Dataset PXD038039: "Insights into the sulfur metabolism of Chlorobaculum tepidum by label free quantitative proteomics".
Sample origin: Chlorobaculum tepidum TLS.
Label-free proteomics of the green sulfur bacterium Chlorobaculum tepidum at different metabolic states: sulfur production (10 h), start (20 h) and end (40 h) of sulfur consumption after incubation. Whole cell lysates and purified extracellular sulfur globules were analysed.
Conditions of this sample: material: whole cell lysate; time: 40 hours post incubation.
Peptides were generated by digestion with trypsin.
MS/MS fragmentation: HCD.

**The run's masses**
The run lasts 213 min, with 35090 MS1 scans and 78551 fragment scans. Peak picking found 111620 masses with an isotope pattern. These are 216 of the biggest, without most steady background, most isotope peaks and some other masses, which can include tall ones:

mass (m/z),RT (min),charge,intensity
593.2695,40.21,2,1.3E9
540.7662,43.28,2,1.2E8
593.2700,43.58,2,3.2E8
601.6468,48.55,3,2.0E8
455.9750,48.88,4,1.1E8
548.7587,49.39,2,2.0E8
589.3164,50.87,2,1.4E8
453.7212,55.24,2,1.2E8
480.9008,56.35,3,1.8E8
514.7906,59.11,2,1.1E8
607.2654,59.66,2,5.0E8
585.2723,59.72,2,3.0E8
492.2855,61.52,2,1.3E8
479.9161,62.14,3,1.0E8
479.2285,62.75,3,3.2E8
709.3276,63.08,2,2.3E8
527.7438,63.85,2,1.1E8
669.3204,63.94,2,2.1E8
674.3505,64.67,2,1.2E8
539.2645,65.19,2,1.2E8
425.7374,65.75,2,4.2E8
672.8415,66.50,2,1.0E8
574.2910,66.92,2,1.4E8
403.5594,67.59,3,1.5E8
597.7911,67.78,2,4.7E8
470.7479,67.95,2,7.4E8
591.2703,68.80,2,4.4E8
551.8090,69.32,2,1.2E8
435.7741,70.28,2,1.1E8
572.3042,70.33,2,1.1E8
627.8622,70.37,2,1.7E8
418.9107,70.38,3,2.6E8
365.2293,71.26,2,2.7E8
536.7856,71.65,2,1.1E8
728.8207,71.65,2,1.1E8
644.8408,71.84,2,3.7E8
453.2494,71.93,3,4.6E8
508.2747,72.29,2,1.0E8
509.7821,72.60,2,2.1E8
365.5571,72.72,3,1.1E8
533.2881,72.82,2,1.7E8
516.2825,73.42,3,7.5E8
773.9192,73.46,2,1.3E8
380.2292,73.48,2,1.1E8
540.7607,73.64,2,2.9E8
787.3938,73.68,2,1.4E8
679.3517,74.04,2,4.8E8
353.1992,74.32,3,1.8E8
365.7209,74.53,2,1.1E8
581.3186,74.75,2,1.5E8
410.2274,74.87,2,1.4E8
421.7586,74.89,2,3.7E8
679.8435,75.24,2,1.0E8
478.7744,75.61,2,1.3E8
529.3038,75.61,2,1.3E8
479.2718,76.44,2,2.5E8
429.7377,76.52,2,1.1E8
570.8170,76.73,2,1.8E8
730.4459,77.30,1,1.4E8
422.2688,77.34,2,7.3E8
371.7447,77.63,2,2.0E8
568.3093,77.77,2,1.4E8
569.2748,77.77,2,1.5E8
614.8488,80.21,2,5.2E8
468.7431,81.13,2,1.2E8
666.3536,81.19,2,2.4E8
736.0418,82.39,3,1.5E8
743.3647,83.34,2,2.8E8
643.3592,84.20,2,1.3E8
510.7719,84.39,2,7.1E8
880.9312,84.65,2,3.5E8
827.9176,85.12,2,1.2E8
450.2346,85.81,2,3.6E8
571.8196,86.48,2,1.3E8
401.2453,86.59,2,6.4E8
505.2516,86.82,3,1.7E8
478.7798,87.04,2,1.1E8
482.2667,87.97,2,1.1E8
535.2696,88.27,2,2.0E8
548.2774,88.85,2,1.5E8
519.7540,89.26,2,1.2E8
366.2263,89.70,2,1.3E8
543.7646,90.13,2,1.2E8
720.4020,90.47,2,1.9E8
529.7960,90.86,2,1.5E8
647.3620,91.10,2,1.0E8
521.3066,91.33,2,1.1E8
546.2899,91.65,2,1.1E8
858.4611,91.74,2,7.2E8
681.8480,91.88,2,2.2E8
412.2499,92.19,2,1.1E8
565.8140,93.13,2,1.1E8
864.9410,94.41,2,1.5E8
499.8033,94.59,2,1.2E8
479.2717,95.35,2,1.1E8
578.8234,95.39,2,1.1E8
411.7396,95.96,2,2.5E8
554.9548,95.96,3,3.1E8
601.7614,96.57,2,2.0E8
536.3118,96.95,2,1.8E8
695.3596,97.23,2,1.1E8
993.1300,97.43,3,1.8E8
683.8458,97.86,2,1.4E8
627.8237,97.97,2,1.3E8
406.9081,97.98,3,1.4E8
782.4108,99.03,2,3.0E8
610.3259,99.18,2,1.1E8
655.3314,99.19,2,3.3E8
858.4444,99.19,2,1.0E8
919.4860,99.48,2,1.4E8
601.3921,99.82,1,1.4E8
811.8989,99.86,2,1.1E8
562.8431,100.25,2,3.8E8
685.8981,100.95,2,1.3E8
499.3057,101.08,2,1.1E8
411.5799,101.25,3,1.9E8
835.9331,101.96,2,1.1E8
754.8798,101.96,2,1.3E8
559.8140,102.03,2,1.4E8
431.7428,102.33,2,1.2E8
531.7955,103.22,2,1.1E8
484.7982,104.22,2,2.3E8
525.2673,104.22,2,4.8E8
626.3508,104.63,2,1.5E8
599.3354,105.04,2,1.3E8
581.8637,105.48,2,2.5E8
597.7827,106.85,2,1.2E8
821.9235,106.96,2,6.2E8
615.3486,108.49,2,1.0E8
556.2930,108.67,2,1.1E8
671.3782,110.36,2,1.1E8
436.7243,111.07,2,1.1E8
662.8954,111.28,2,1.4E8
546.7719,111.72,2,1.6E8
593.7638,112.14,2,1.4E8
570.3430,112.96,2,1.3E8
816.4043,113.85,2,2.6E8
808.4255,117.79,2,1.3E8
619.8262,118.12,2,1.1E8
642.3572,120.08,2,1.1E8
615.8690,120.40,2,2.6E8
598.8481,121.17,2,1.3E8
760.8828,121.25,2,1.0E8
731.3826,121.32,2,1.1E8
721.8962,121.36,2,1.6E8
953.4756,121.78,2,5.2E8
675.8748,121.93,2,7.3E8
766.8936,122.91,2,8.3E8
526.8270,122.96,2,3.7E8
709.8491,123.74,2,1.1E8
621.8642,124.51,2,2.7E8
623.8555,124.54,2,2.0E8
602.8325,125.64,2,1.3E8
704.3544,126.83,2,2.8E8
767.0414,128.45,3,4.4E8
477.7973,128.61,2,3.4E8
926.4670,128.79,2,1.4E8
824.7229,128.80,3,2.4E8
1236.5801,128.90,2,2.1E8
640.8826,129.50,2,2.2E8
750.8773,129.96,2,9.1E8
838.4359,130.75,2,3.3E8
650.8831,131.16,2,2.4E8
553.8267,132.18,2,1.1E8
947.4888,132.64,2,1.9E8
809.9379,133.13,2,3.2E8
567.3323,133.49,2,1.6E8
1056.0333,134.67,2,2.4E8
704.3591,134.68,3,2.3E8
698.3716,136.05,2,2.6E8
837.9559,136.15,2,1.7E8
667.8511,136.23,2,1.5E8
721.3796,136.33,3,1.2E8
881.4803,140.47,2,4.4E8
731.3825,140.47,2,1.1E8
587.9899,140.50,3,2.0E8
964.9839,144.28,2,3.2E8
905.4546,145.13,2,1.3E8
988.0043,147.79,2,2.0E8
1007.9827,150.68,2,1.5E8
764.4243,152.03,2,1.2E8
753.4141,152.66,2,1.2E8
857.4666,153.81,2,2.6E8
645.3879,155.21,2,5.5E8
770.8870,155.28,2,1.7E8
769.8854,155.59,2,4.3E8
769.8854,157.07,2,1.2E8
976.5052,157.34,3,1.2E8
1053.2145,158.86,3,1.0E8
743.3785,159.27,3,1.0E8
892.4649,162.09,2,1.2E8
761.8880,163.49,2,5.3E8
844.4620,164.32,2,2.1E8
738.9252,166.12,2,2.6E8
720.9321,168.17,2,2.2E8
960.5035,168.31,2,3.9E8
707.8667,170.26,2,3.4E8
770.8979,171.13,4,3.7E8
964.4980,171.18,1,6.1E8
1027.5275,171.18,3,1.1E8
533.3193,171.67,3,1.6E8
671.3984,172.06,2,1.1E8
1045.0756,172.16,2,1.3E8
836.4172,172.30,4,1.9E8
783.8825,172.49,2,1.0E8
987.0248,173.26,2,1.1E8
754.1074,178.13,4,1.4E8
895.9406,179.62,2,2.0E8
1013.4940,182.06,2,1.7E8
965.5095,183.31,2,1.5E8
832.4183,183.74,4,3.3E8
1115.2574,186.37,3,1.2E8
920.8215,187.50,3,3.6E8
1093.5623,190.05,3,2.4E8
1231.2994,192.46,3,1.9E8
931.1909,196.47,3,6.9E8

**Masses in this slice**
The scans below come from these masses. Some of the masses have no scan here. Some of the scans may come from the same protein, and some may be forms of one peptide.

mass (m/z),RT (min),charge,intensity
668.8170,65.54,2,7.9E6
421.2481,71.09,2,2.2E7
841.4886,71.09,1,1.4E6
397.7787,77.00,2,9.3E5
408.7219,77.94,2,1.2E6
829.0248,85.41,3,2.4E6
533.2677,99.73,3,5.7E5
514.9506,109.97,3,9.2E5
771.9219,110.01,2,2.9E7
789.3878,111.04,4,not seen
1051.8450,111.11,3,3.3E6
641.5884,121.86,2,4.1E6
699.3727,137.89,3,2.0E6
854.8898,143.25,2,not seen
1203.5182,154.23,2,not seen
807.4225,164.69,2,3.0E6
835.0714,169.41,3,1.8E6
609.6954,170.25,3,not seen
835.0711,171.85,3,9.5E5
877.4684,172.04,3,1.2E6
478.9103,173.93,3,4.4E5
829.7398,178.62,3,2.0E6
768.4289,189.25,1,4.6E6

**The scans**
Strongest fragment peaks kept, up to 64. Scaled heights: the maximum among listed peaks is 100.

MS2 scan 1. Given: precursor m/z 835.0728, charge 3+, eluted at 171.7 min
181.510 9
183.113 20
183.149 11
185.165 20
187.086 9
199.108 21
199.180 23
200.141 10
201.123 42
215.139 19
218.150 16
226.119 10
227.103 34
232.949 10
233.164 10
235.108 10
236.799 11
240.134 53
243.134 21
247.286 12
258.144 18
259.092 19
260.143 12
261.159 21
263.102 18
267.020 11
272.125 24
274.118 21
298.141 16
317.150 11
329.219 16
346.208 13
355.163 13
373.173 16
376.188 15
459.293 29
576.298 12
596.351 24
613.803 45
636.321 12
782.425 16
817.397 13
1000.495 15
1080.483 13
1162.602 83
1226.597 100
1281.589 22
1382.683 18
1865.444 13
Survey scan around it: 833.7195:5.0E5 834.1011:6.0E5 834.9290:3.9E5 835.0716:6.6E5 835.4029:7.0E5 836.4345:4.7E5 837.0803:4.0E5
Best match: VTGVDFLEEMGVPEAM[Oxidation]WHLQAK - 90%
From: Fumarate hydratase class I (fumA, Q8KE57)
Peak assignments: 183.113 -> b2-18, 200.141 -> y2-18, 201.123 -> b2, 218.150 -> y2, 240.134 -> b3-18, 258.144 -> b3, 272.125 -> internal GVD, 298.141 -> internal PEA, 346.208 -> y3, 373.173 -> internal TGVD, 376.188 -> internal DFL, 459.293 -> y4, 596.351 -> y5, 613.803 -> y10^2, 782.425 -> y6, 1000.495 -> y8, 1162.602 -> y10-64, 1226.597 -> y10, 1382.683 -> y12

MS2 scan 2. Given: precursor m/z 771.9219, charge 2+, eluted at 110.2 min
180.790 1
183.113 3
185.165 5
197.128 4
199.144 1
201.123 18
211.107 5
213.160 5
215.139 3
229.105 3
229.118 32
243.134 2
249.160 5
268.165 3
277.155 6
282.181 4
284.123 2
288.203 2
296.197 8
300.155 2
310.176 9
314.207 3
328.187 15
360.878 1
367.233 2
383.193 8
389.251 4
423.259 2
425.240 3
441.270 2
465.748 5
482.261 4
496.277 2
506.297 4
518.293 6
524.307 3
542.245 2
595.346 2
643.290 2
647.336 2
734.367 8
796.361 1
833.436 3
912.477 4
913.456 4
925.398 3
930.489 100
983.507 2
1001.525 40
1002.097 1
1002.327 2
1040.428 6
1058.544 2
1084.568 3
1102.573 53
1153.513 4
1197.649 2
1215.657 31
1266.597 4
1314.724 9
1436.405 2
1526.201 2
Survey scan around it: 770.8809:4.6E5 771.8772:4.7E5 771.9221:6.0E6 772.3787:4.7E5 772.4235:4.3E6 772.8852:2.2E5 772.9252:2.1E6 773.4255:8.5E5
Best match: EVVLTAPVSEETIR - 99%
From: Fumarate hydratase class I (fumA, Q8KE57)
Peak assignments: 185.165 -> internal VL-28, 197.128 -> internal PV, 199.144 -> internal VV, 201.123 -> a2, 211.107 -> b2-18, 213.160 -> internal VL, 215.139 -> internal LT, 229.118 -> b2, 268.165 -> internal APV, 288.203 -> y2, 296.197 -> internal VLT-18, 310.176 -> b3-18, 314.207 -> internal VLT, 328.187 -> b3, 389.251 -> y3, 423.259 -> b4-18, 441.270 -> b4, 465.748 -> y8^2, 518.293 -> y4, 524.307 -> b5-18, 542.245 -> internal PVSEE, 595.346 -> b6-18, 643.290 -> internal PVSEET, 647.336 -> y5, 734.367 -> y6, 833.436 -> y7, 912.477 -> y8-18, 913.456 -> y8-17, 930.489 -> y8, 983.507 -> y9-18, 1001.525 -> y9, 1084.568 -> y10-18, 1102.573 -> y10, 1197.649 -> y11-18, 1215.657 -> y11, 1314.724 -> y12

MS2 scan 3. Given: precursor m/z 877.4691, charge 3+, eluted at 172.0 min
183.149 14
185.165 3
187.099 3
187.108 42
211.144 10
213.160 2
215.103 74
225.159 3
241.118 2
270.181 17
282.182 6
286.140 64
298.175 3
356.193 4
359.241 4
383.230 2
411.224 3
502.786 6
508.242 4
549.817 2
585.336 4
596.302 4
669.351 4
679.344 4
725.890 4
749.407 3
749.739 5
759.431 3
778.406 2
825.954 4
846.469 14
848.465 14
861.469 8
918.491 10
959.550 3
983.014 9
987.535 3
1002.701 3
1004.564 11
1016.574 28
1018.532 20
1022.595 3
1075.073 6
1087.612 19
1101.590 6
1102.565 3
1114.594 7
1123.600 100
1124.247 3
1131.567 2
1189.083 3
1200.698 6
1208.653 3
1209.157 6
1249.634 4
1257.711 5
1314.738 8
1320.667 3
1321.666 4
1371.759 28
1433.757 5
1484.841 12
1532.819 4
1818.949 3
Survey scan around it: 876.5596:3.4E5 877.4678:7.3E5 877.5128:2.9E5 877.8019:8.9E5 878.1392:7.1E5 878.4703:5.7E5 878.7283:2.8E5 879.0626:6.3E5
Best match: DVAVPLAENATVLAFDRPAFGLTSR - 99%
From: Hydrolase, alpha/beta hydrolase fold family (CT0947, Q8KDU7)
Peak assignments: 183.149 -> internal PL-28, 185.165 -> internal VL-28, 187.108 -> a2, 211.144 -> internal PL, 213.160 -> internal VL, 215.103 -> b2, 270.181 -> internal VAV, 282.182 -> internal PLA, 286.140 -> b3, 411.224 -> internal PLAE, 502.786 -> y9^2, 596.302 -> internal PLAENA, 669.351 -> y12^2, 725.890 -> y13^2, 825.954 -> y15^2, 848.465 -> y8, 861.469 -> y16^2, 918.491 -> y17^2, 983.014 -> y18^2, 987.535 -> y9-17, 1004.564 -> y9, 1018.532 -> y19^2, 1075.073 -> y20^2, 1101.590 -> y10-18, 1102.565 -> y10-17, 1114.594 -> y21-18^2, 1123.600 -> y21^2, 1208.653 -> y23^2, 1209.157 -> y23^2 iso1, 1249.634 -> y11-17, 1320.667 -> y12-17, 1321.666 -> y12-17 iso1, 1433.757 -> y13-17, 1532.819 -> y14-17, 1818.949 -> y17-17

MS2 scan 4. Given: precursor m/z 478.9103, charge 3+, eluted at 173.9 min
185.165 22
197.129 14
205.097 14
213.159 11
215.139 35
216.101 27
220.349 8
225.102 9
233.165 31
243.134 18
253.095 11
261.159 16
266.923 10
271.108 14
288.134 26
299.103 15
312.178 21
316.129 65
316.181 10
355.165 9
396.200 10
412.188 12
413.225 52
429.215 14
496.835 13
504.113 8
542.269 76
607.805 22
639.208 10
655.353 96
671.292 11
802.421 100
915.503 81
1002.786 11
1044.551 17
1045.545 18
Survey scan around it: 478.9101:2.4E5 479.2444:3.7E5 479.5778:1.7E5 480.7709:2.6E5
Best match: GFWELFLETHR - 99%
From: Hydrolase, alpha/beta hydrolase fold family (CT0947, Q8KDU7)
Peak assignments: 205.097 -> b2, 215.139 -> internal EL-28, 233.165 -> internal LF-28, 243.134 -> internal EL, 261.159 -> internal LF, 288.134 -> internal WE-28, 312.178 -> y2, 316.129 -> internal WE, 396.200 -> y3-17, 413.225 -> y3, 429.215 -> internal WEL, 542.269 -> y4, 655.353 -> y5, 802.421 -> y6, 915.503 -> y7, 1044.551 -> y8

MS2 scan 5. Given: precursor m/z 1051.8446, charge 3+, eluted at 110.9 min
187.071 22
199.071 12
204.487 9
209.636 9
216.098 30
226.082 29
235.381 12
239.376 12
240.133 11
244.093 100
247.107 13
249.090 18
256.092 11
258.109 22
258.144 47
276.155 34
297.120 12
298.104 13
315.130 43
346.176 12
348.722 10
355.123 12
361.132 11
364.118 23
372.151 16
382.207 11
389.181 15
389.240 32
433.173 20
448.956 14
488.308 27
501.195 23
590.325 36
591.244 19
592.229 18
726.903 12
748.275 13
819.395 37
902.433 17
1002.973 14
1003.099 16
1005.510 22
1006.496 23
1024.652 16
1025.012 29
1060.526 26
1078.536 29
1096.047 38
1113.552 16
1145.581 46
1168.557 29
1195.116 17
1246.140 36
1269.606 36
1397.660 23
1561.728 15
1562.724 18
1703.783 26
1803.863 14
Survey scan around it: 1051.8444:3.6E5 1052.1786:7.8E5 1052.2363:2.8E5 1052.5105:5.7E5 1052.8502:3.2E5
Best match: NEAGEYTVVAAGPTTSIREEPYQSDVIEK - 99%
From: Fumarate hydratase class I (fumA, Q8KE57)
Peak assignments: 187.071 -> internal GE, 216.098 -> a2, 226.082 -> b2-18, 244.093 -> b2, 258.109 -> internal EAG, 258.144 -> y2-18, 276.155 -> y2, 297.120 -> b3-18, 298.104 -> b3-17, 315.130 -> b3, 355.123 -> b4-17, 372.151 -> b4, 389.181 -> internal PYQ, 389.240 -> y3, 488.308 -> y4, 501.195 -> b5, 591.244 -> internal PYQSD, 748.275 -> b7-17, 1025.012 -> y18^2, 1060.526 -> y19^2, 1078.536 -> y9, 1096.047 -> y20^2, 1145.581 -> y21^2, 1168.557 -> b22^2, 1195.116 -> y22^2
Probable co-eluting peptide: TM[Oxidation]DLDLQTYSVGGDSTINR, charge 2, m/z 1051.49; its peaks: 249.090 -> b2, 364.118 -> b3, 590.325 -> y5, 592.229 -> b5, 819.395 -> y8, 1269.606 -> y12, 1397.660 -> y13

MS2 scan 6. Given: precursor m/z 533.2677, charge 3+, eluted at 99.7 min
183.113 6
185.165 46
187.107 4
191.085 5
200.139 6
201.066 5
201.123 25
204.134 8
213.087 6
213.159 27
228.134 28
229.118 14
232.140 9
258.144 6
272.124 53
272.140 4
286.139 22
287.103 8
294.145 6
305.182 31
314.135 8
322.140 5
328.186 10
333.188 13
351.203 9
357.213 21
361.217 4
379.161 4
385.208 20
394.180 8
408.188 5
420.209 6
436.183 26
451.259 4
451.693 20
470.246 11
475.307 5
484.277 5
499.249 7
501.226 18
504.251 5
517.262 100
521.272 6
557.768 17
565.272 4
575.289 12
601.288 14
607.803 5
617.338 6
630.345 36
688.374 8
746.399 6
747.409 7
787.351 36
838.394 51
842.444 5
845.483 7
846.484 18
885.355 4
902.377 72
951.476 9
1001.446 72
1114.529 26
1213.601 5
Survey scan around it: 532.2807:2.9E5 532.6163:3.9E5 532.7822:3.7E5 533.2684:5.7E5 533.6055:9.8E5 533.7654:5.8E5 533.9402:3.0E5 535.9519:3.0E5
Best match: VGDIVIVDGEMHTGR - 90%
From: Fumarate hydratase class I (fumA, Q8KE57)
Peak assignments: 232.140 -> y2, 272.124 -> b3, 286.139 -> internal GDI, 328.186 -> internal DIV, 333.188 -> y3, 357.213 -> a4, 385.208 -> b4, 394.180 -> y7^2, 451.693 -> y8^2, 470.246 -> y4, 484.277 -> b5, 501.226 -> y9^2, 557.768 -> y10^2, 601.288 -> y5, 787.351 -> y7, 885.355 -> y8-17, 902.377 -> y8, 1001.446 -> y9, 1114.529 -> y10, 1213.601 -> y11

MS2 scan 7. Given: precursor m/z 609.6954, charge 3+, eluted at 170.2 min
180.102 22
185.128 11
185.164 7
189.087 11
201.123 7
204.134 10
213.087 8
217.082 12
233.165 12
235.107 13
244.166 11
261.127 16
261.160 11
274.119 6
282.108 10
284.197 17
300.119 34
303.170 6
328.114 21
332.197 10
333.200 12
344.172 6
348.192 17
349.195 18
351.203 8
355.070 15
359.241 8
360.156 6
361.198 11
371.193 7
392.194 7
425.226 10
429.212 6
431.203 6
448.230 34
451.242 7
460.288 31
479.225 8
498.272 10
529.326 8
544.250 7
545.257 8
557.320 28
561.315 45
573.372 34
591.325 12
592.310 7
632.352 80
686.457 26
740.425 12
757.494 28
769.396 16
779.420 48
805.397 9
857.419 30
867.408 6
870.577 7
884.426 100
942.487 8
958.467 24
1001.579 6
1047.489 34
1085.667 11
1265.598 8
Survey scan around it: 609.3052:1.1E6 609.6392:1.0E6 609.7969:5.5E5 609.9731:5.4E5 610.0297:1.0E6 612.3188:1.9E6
Best match: AVIVGNSTGGTLALLTALR - 90%
From: Hydrolase, alpha/beta hydrolase fold family (CT0947, Q8KDU7)
Peak assignments: 284.197 -> b3, 359.241 -> y3, 460.288 -> y4, 573.372 -> y5, 686.457 -> y6, 757.494 -> y7, 870.577 -> y8, 1085.667 -> y11
Probable co-eluting peptide: RLTWPDDYFAISWR, charge 3, m/z 609.31; its peaks: 361.198 -> y2, 448.230 -> y3, 557.320 -> b4, 561.315 -> y4, 632.352 -> y5, 769.396 -> b6, 779.420 -> y6, 884.426 -> b7, 942.487 -> y7, 1047.489 -> b8, 1265.598 -> b10

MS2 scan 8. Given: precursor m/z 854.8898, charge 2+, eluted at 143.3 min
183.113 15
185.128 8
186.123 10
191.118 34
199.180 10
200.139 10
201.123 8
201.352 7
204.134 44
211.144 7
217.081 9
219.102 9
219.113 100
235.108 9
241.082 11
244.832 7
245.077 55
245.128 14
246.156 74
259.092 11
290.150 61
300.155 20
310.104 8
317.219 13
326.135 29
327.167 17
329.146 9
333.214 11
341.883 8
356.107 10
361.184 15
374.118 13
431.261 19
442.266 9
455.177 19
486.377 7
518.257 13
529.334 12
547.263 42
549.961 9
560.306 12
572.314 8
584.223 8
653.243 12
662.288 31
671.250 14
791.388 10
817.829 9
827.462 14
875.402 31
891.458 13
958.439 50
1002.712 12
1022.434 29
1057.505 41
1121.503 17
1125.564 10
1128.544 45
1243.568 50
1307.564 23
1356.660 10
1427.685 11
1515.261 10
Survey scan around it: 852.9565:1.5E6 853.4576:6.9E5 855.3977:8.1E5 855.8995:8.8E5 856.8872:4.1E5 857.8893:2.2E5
Best match: [Gln->pyro-Glu]-QVDEESFAM[Oxidation]LENIGK - 99%
From: Fumarate hydratase class I (fumA, Q8KE57)
Peak assignments: 183.113 -> a2, 186.123 -> y2-18, 204.134 -> y2, 317.219 -> y3, 326.135 -> b3, 431.261 -> y4, 455.177 -> b4, 560.306 -> y5, 584.223 -> b5, 653.243 -> b6-18, 671.250 -> b6, 827.462 -> y8-64, 891.458 -> y8, 1125.564 -> y10
Probable co-eluting peptide: FAALDAVM[Oxidation]NVDWDAR, charge 2, m/z 855.40; its peaks: 219.113 -> b2, 246.156 -> y2, 290.150 -> b3, 361.184 -> y3, 518.257 -> b5, 547.263 -> y4, 662.288 -> y5, 875.402 -> y7, 1022.434 -> y8, 1121.503 -> y9, 1307.564 -> y11

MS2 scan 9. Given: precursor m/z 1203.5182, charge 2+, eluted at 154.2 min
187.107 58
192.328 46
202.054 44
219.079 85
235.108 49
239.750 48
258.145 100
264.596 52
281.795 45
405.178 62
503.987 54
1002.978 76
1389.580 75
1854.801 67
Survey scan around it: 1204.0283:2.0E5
Best match: SVAM[Oxidation]FPFGYFADNSETDYEAK picked at isotope +1 - 60% or other - 40%
From: coproporphyrin ferrochelatase (CT0763, Q8KEC6), if the peptide is right
Peak assignments: 187.107 -> b2, 258.145 -> b3, 405.178 -> b4, 1389.580 -> y12

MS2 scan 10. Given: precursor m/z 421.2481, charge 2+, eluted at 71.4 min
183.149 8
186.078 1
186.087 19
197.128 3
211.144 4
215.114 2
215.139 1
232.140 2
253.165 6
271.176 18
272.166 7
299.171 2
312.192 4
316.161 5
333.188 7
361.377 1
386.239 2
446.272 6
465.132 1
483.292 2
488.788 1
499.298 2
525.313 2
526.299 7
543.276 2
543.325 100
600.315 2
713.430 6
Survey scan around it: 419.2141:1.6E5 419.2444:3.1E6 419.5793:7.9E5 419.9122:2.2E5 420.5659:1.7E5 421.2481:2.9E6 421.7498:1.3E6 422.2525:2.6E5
Best match: GAGIPLTGR - 99%
From: Fumarate hydratase class I (fumA, Q8KE57)
Peak assignments: 183.149 -> internal IP-28, 186.087 -> b3, 197.128 -> internal LT-18, 211.144 -> internal IP, 215.114 -> y2-17, 215.139 -> internal LT, 232.140 -> y2, 271.176 -> a4, 272.166 -> y5^2, 299.171 -> b4, 312.192 -> internal PLT, 316.161 -> y3-17, 333.188 -> y3, 446.272 -> y4, 525.313 -> y5-18, 526.299 -> y5-17, 543.325 -> y5, 713.430 -> y7

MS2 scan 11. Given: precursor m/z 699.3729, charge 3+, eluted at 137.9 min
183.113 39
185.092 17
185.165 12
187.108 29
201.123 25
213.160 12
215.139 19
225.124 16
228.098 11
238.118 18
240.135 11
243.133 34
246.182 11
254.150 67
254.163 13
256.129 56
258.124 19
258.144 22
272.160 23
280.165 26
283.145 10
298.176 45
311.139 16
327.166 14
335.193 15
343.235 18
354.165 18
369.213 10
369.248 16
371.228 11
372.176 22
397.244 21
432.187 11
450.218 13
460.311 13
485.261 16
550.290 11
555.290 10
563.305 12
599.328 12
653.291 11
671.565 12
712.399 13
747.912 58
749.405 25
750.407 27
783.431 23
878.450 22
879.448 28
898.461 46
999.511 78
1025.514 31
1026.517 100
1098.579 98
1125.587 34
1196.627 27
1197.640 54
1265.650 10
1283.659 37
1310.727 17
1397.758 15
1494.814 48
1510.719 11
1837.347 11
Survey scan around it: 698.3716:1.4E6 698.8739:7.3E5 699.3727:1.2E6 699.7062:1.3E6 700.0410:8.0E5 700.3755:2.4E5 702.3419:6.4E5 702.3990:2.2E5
Best match: VSSAWAPSLVVTGEHDLTVK - 99%
From: Hydrolase, alpha/beta hydrolase fold family (CT0947, Q8KDU7)
Peak assignments: 187.108 -> b2, 240.135 -> internal VTG-18, 246.182 -> y2, 256.129 -> b3-18, 258.144 -> internal VTG, 280.165 -> internal PSL-18, 298.176 -> internal PSL, 327.166 -> b4-18, 369.213 -> internal APSL, 397.244 -> internal PSLV, 432.187 -> internal SSAW, 460.311 -> y4, 599.328 -> y11^2, 712.399 -> y6, 747.912 -> y14^2, 783.431 -> y15^2, 898.461 -> y8, 999.511 -> y9, 1098.579 -> y10, 1197.640 -> y11, 1310.727 -> y12, 1397.758 -> y13, 1494.814 -> y14
Probable co-eluting peptide: ISAVFESIVDSTK, charge 2, m/z 698.37; its peaks: 201.123 -> b2, 272.160 -> b3, 335.193 -> y3, 371.228 -> b4, 450.218 -> y4, 749.405 -> y7, 878.450 -> y8, 1025.514 -> y9

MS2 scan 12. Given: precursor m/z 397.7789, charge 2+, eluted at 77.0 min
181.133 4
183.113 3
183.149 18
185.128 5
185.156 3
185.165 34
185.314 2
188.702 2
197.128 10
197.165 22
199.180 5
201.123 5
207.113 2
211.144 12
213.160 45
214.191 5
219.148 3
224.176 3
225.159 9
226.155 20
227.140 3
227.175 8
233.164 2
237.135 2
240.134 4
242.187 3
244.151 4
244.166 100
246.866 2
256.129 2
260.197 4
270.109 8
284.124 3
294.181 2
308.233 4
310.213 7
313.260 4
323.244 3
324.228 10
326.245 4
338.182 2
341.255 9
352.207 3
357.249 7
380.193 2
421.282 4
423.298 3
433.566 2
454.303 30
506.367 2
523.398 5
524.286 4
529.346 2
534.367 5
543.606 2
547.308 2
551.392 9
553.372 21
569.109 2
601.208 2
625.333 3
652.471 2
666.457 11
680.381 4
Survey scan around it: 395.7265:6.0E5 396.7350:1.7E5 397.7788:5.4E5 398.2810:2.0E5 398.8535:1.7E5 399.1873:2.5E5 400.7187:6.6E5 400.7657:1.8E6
Best match: KIVPLPK - 99%
From: coproporphyrin ferrochelatase (CT0763, Q8KEC6)
Peak assignments: 185.165 -> internal IV-28, 197.128 -> internal VP, 211.144 -> b4-17^2, 213.160 -> internal IV, 214.191 -> a2, 224.176 -> b2-18, 225.159 -> b2-17, 226.155 -> y2-18, 227.140 -> y2-17, 242.187 -> b2, 244.166 -> y2, 310.213 -> internal IVP, 313.260 -> a3, 323.244 -> b3-18, 324.228 -> b3-17, 341.255 -> b3, 357.249 -> y3, 421.282 -> b4-17, 423.298 -> internal IVPL, 454.303 -> y4, 523.398 -> a5, 534.367 -> b5-17, 551.392 -> b5, 553.372 -> y5, 666.457 -> y6

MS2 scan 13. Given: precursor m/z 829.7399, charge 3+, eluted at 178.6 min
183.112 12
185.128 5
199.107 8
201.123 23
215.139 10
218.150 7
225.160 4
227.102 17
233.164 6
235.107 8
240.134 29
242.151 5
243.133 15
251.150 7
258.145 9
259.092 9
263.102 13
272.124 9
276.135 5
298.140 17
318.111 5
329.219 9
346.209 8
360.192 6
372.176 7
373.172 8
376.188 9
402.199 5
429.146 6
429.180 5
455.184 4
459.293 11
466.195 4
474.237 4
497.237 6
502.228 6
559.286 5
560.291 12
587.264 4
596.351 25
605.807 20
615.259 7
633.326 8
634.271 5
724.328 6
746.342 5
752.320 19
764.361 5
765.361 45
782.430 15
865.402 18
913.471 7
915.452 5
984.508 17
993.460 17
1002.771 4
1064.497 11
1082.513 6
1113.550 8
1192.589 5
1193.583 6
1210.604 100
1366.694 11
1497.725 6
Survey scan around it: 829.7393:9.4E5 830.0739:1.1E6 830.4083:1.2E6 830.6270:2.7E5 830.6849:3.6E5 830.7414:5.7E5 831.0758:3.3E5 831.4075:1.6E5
Against scan 1, this peptide measures about 16.00 Da lighter. The peaks in common include scan 1's b2, b3, y2, y3, y4, y5 and y6. Shifted by that mass, divided by the ion's charge: scan 1's y8 to 984.508, y10 to 1210.604, y10^2 to 605.807, y12 to 1366.694.
Best match: VTGVDFLEEMGVPEAMWHLQAK - 99%
From: Fumarate hydratase class I (fumA, Q8KE57)
Peak assignments: 183.112 -> b2-18, 199.107 -> internal PE-28, 201.123 -> b2, 215.139 -> internal LE-28, 218.150 -> y2, 227.102 -> internal PE, 235.107 -> internal DF-28, 240.134 -> b3-18, 242.151 -> internal LQ, 243.133 -> internal LE, 251.150 -> internal HL, 258.145 -> b3, 259.092 -> internal EE, 263.102 -> internal DF, 272.124 -> internal GVD, 298.140 -> internal PEA, 318.111 -> internal EMG, 346.209 -> y3, 372.176 -> internal LEE, 373.172 -> internal TGVD, 376.188 -> internal DFL, 429.180 -> internal PEAM, 455.184 -> internal MWH, 459.293 -> y4, 596.351 -> y5, 605.807 -> y10^2, 615.259 -> internal PEAMW, 752.320 -> internal PEAMWH, 782.430 -> y6, 913.471 -> y7, 984.508 -> y8, 1113.550 -> y9, 1192.589 -> y10-18, 1193.583 -> y10-17, 1210.604 -> y10, 1366.694 -> y12, 1497.725 -> y13

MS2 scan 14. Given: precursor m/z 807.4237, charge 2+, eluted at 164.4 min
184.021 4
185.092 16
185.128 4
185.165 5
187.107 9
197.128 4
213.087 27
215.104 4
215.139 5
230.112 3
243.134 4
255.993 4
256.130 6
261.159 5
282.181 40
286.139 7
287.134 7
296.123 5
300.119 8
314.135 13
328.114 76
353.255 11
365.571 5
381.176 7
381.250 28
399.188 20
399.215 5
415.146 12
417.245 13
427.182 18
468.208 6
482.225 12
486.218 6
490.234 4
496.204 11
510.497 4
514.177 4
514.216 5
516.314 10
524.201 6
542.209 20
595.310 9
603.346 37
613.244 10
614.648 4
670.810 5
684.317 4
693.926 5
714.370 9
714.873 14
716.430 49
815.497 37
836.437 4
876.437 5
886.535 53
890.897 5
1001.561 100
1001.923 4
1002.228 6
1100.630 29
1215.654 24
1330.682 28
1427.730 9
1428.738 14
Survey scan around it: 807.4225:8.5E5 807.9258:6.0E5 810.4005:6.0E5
Best match: VSPDDVDAVLSVIER - 99%
From: Ferredoxin, 2Fe-2S (CT1655, Q8KBX7)
Peak assignments: 185.092 -> internal SP, 187.107 -> b2, 213.087 -> internal PD, 215.104 -> internal DV, 215.139 -> internal IE-28, 243.134 -> internal IE, 286.139 -> internal VDA, 287.134 -> y2-17, 300.119 -> internal SPD, 328.114 -> internal PDD, 381.176 -> b4-18, 399.188 -> b4, 415.146 -> internal SPDD, 417.245 -> y3, 427.182 -> internal PDDV, 486.218 -> a5, 496.204 -> b5-18, 514.216 -> b5, 516.314 -> y4, 542.209 -> internal PDDVD, 603.346 -> y5, 613.244 -> internal PDDVDA, 714.370 -> y13^2, 714.873 -> y13^2 iso1, 716.430 -> y6, 815.497 -> y7, 886.535 -> y8, 1001.561 -> y9, 1100.630 -> y10, 1215.654 -> y11, 1330.682 -> y12, 1427.730 -> y13, 1428.738 -> y13 iso1

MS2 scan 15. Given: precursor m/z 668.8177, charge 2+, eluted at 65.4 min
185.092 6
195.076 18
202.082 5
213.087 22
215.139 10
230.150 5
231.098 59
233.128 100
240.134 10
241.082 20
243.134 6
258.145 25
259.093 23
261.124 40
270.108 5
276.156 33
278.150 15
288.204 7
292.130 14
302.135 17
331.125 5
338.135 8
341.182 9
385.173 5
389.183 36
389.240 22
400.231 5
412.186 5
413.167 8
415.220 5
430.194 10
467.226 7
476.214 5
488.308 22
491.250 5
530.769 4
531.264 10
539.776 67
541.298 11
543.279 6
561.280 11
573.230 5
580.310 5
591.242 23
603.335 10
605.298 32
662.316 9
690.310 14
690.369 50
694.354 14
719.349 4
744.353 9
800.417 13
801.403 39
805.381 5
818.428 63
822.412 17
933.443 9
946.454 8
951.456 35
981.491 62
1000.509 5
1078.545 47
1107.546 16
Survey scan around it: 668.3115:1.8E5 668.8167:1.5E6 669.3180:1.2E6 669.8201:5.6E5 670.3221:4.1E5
Compared with scan 5, the neutral mass is about 1816.89 Da lighter. The peaks in common include that scan's y2, y3, y4 and y9.
Best match: EEPYQSDVIEK - 99%
From: Fumarate hydratase class I (fumA, Q8KE57)
Peak assignments: 215.139 -> internal IE-28, 231.098 -> a2, 233.128 -> internal PY-28, 241.082 -> b2-18, 243.134 -> internal IE, 258.145 -> y2-18, 259.093 -> b2, 261.124 -> internal PY, 276.156 -> y2, 292.130 -> internal YQ, 302.135 -> internal SDV, 331.125 -> internal QSD, 338.135 -> b3-18, 389.183 -> internal PYQ, 389.240 -> y3, 415.220 -> internal SDVI, 430.194 -> internal QSDV, 476.214 -> internal PYQS, 488.308 -> y4, 491.250 -> y8^2, 530.769 -> y9-18^2, 531.264 -> y9-17^2, 539.776 -> y9^2, 591.242 -> internal PYQSD, 603.335 -> y5, 690.310 -> internal PYQSDV, 690.369 -> y6, 800.417 -> y7-18, 801.403 -> y7-17, 818.428 -> y7, 981.491 -> y8, 1078.545 -> y9
Probable co-eluting peptide: ETGVEQNLYER, charge 2, m/z 669.32; its peaks: 467.226 -> y3, 580.310 -> y4, 694.354 -> y5, 822.412 -> y6, 951.456 -> y7, 1107.546 -> y9

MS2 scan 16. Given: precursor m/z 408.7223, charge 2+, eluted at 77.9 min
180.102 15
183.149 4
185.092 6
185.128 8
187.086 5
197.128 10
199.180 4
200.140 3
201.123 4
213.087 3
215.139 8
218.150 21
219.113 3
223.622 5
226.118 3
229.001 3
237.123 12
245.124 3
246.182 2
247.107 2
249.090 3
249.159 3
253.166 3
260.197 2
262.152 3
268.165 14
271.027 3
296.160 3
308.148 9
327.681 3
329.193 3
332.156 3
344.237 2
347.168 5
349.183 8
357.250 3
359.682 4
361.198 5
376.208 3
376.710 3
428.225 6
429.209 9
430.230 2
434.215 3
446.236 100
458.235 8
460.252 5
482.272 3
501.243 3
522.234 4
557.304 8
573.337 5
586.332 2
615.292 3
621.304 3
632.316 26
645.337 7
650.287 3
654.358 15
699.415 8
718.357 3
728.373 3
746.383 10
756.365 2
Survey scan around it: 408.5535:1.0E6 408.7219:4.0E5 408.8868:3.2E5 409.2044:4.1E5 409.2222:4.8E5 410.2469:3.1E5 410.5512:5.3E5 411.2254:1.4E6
Best match: ALWPSSR - 98%
From: coproporphyrin ferrochelatase (CT0763, Q8KEC6)
Peak assignments: 185.092 -> internal PS, 185.128 -> b2, 223.622 -> y4^2, 245.124 -> y2-17, 262.152 -> y2, 308.148 -> y5-17^2, 332.156 -> y3-17, 349.183 -> y3, 428.225 -> y4-18, 429.209 -> y4-17, 446.236 -> y4, 615.292 -> y5-17, 632.316 -> y5, 728.373 -> y6-17

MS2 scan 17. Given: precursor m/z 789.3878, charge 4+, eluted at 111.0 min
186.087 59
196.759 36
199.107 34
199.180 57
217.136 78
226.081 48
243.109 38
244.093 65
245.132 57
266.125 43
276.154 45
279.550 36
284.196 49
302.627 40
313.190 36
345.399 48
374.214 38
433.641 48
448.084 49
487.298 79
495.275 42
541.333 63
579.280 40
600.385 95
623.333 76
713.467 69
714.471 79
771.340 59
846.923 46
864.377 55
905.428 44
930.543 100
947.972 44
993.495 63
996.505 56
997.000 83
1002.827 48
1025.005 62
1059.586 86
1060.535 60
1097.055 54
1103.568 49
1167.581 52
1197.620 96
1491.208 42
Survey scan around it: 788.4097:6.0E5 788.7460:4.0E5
Best match: NEAGEYTVVAAGPTTSIREEPYQSDVIEK picked at isotope +1 - 90%
From: Fumarate hydratase class I (fumA, Q8KE57)
Peak assignments: 226.081 -> b2-18, 244.093 -> b2, 276.154 -> y2, 846.923 -> y14^2, 864.377 -> b8, 947.972 -> y16^2, 996.505 -> y17^2, 997.000 -> y17^2 iso1, 1025.005 -> y18^2, 1060.535 -> y19^2

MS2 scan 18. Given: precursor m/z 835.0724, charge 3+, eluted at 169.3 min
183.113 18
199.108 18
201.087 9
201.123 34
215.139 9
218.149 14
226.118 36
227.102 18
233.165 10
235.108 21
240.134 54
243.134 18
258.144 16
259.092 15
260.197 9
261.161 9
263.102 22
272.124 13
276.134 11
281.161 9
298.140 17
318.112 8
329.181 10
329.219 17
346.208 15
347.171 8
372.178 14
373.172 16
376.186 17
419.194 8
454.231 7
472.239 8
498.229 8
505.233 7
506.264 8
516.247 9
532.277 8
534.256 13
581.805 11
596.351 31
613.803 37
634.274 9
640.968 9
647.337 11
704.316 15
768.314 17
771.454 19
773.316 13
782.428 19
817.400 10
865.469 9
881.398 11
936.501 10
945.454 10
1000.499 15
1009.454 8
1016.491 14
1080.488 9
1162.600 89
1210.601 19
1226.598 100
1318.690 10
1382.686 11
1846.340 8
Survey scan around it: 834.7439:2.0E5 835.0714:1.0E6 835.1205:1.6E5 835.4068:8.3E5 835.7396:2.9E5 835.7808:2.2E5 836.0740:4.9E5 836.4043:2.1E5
The same precursor as scan 1, but 2 min earlier. Recurring here: that scan's y2, y3, y5, y6, y8, y10, y10^2 and y12.
Best match: VTGVDFLEEMGVPEAM[Oxidation]WHLQAK - 90%
From: Fumarate hydratase class I (fumA, Q8KE57)
Peak assignments: 183.113 -> b2-18, 201.123 -> b2, 218.149 -> y2, 240.134 -> b3-18, 258.144 -> b3, 272.124 -> internal GVD, 298.140 -> internal PEA, 318.112 -> internal EMG, 329.181 -> y3-17, 346.208 -> y3, 372.178 -> internal LEE, 373.172 -> internal TGVD, 376.186 -> internal DFL, 419.194 -> internal GVDF, 454.231 -> b5-18, 472.239 -> b5, 581.805 -> y10-64^2, 596.351 -> y5, 613.803 -> y10^2, 768.314 -> internal PEAM[Oxidation]WH, 782.428 -> y6, 865.469 -> y7-64, 936.501 -> y8-64, 1000.499 -> y8, 1016.491 -> y17^2, 1162.600 -> y10-64, 1226.598 -> y10, 1318.690 -> y12-64, 1382.686 -> y12

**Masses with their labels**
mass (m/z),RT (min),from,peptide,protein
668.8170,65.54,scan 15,EEPYQSDVIEK,fumA
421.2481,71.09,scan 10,GAGIPLTGR,fumA
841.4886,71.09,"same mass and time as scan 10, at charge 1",GAGIPLTGR,fumA
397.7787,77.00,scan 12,KIVPLPK,coproporphyrin ferrochelatase (Q8KEC6)
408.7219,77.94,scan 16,ALWPSSR,coproporphyrin ferrochelatase (Q8KEC6)
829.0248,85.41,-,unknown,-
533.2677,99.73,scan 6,VGDIVIVDGEMHTGR,fumA
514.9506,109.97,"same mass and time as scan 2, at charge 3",EVVLTAPVSEETIR,fumA
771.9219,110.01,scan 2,EVVLTAPVSEETIR,fumA
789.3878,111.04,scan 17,NEAGEYTVVAAGPTTSIREEPYQSDVIEK picked at isotope +1,fumA
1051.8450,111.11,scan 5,NEAGEYTVVAAGPTTSIREEPYQSDVIEK,fumA
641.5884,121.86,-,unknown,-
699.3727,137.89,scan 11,VSSAWAPSLVVTGEHDLTVK,"Hydrolase, alpha/beta hydrolase fold family (Q8KDU7)"
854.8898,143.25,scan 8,[Gln->pyro-Glu]-QVDEESFAM[Oxidation]LENIGK,fumA
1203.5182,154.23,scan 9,SVAM[Oxidation]FPFGYFADNSETDYEAK picked at isotope +1 (uncertain),"coproporphyrin ferrochelatase (Q8KEC6), if the peptide is right"
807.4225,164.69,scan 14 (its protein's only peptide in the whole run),VSPDDVDAVLSVIER,"Ferredoxin, 2Fe-2S (Q8KBX7) (rests on one peptide)"
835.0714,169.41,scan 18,VTGVDFLEEMGVPEAM[Oxidation]WHLQAK,fumA
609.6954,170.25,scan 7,AVIVGNSTGGTLALLTALR,"Hydrolase, alpha/beta hydrolase fold family (Q8KDU7)"
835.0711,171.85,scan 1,VTGVDFLEEMGVPEAM[Oxidation]WHLQAK,fumA
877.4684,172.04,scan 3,DVAVPLAENATVLAFDRPAFGLTSR,"Hydrolase, alpha/beta hydrolase fold family (Q8KDU7)"
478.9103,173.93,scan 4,GFWELFLETHR,"Hydrolase, alpha/beta hydrolase fold family (Q8KDU7)"
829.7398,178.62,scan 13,VTGVDFLEEMGVPEAMWHLQAK,fumA
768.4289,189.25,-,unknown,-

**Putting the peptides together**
- Scans 1, 2, 5, 6, 8, 10, 13, 15, 17 and 18: 7 peptides of Fumarate hydratase class I (fumA, Q8KE57). These scans cover residues 301-323, 327-341, 374-402, 447-468 and 486-500 of its 503 residues.
- Scans 3, 4, 7 and 11: 4 peptides of Hydrolase, alpha/beta hydrolase fold family (CT0947, Q8KDU7). These scans cover residues 54-78, 110-128, 213-223 and 230-249 of its 295 residues.
- Scans 12 and 16: 2 peptides of coproporphyrin ferrochelatase (CT0763, Q8KEC6). These scans cover residues 28-34 and 43-49 of its 355 residues. Scan 9 may belong here too.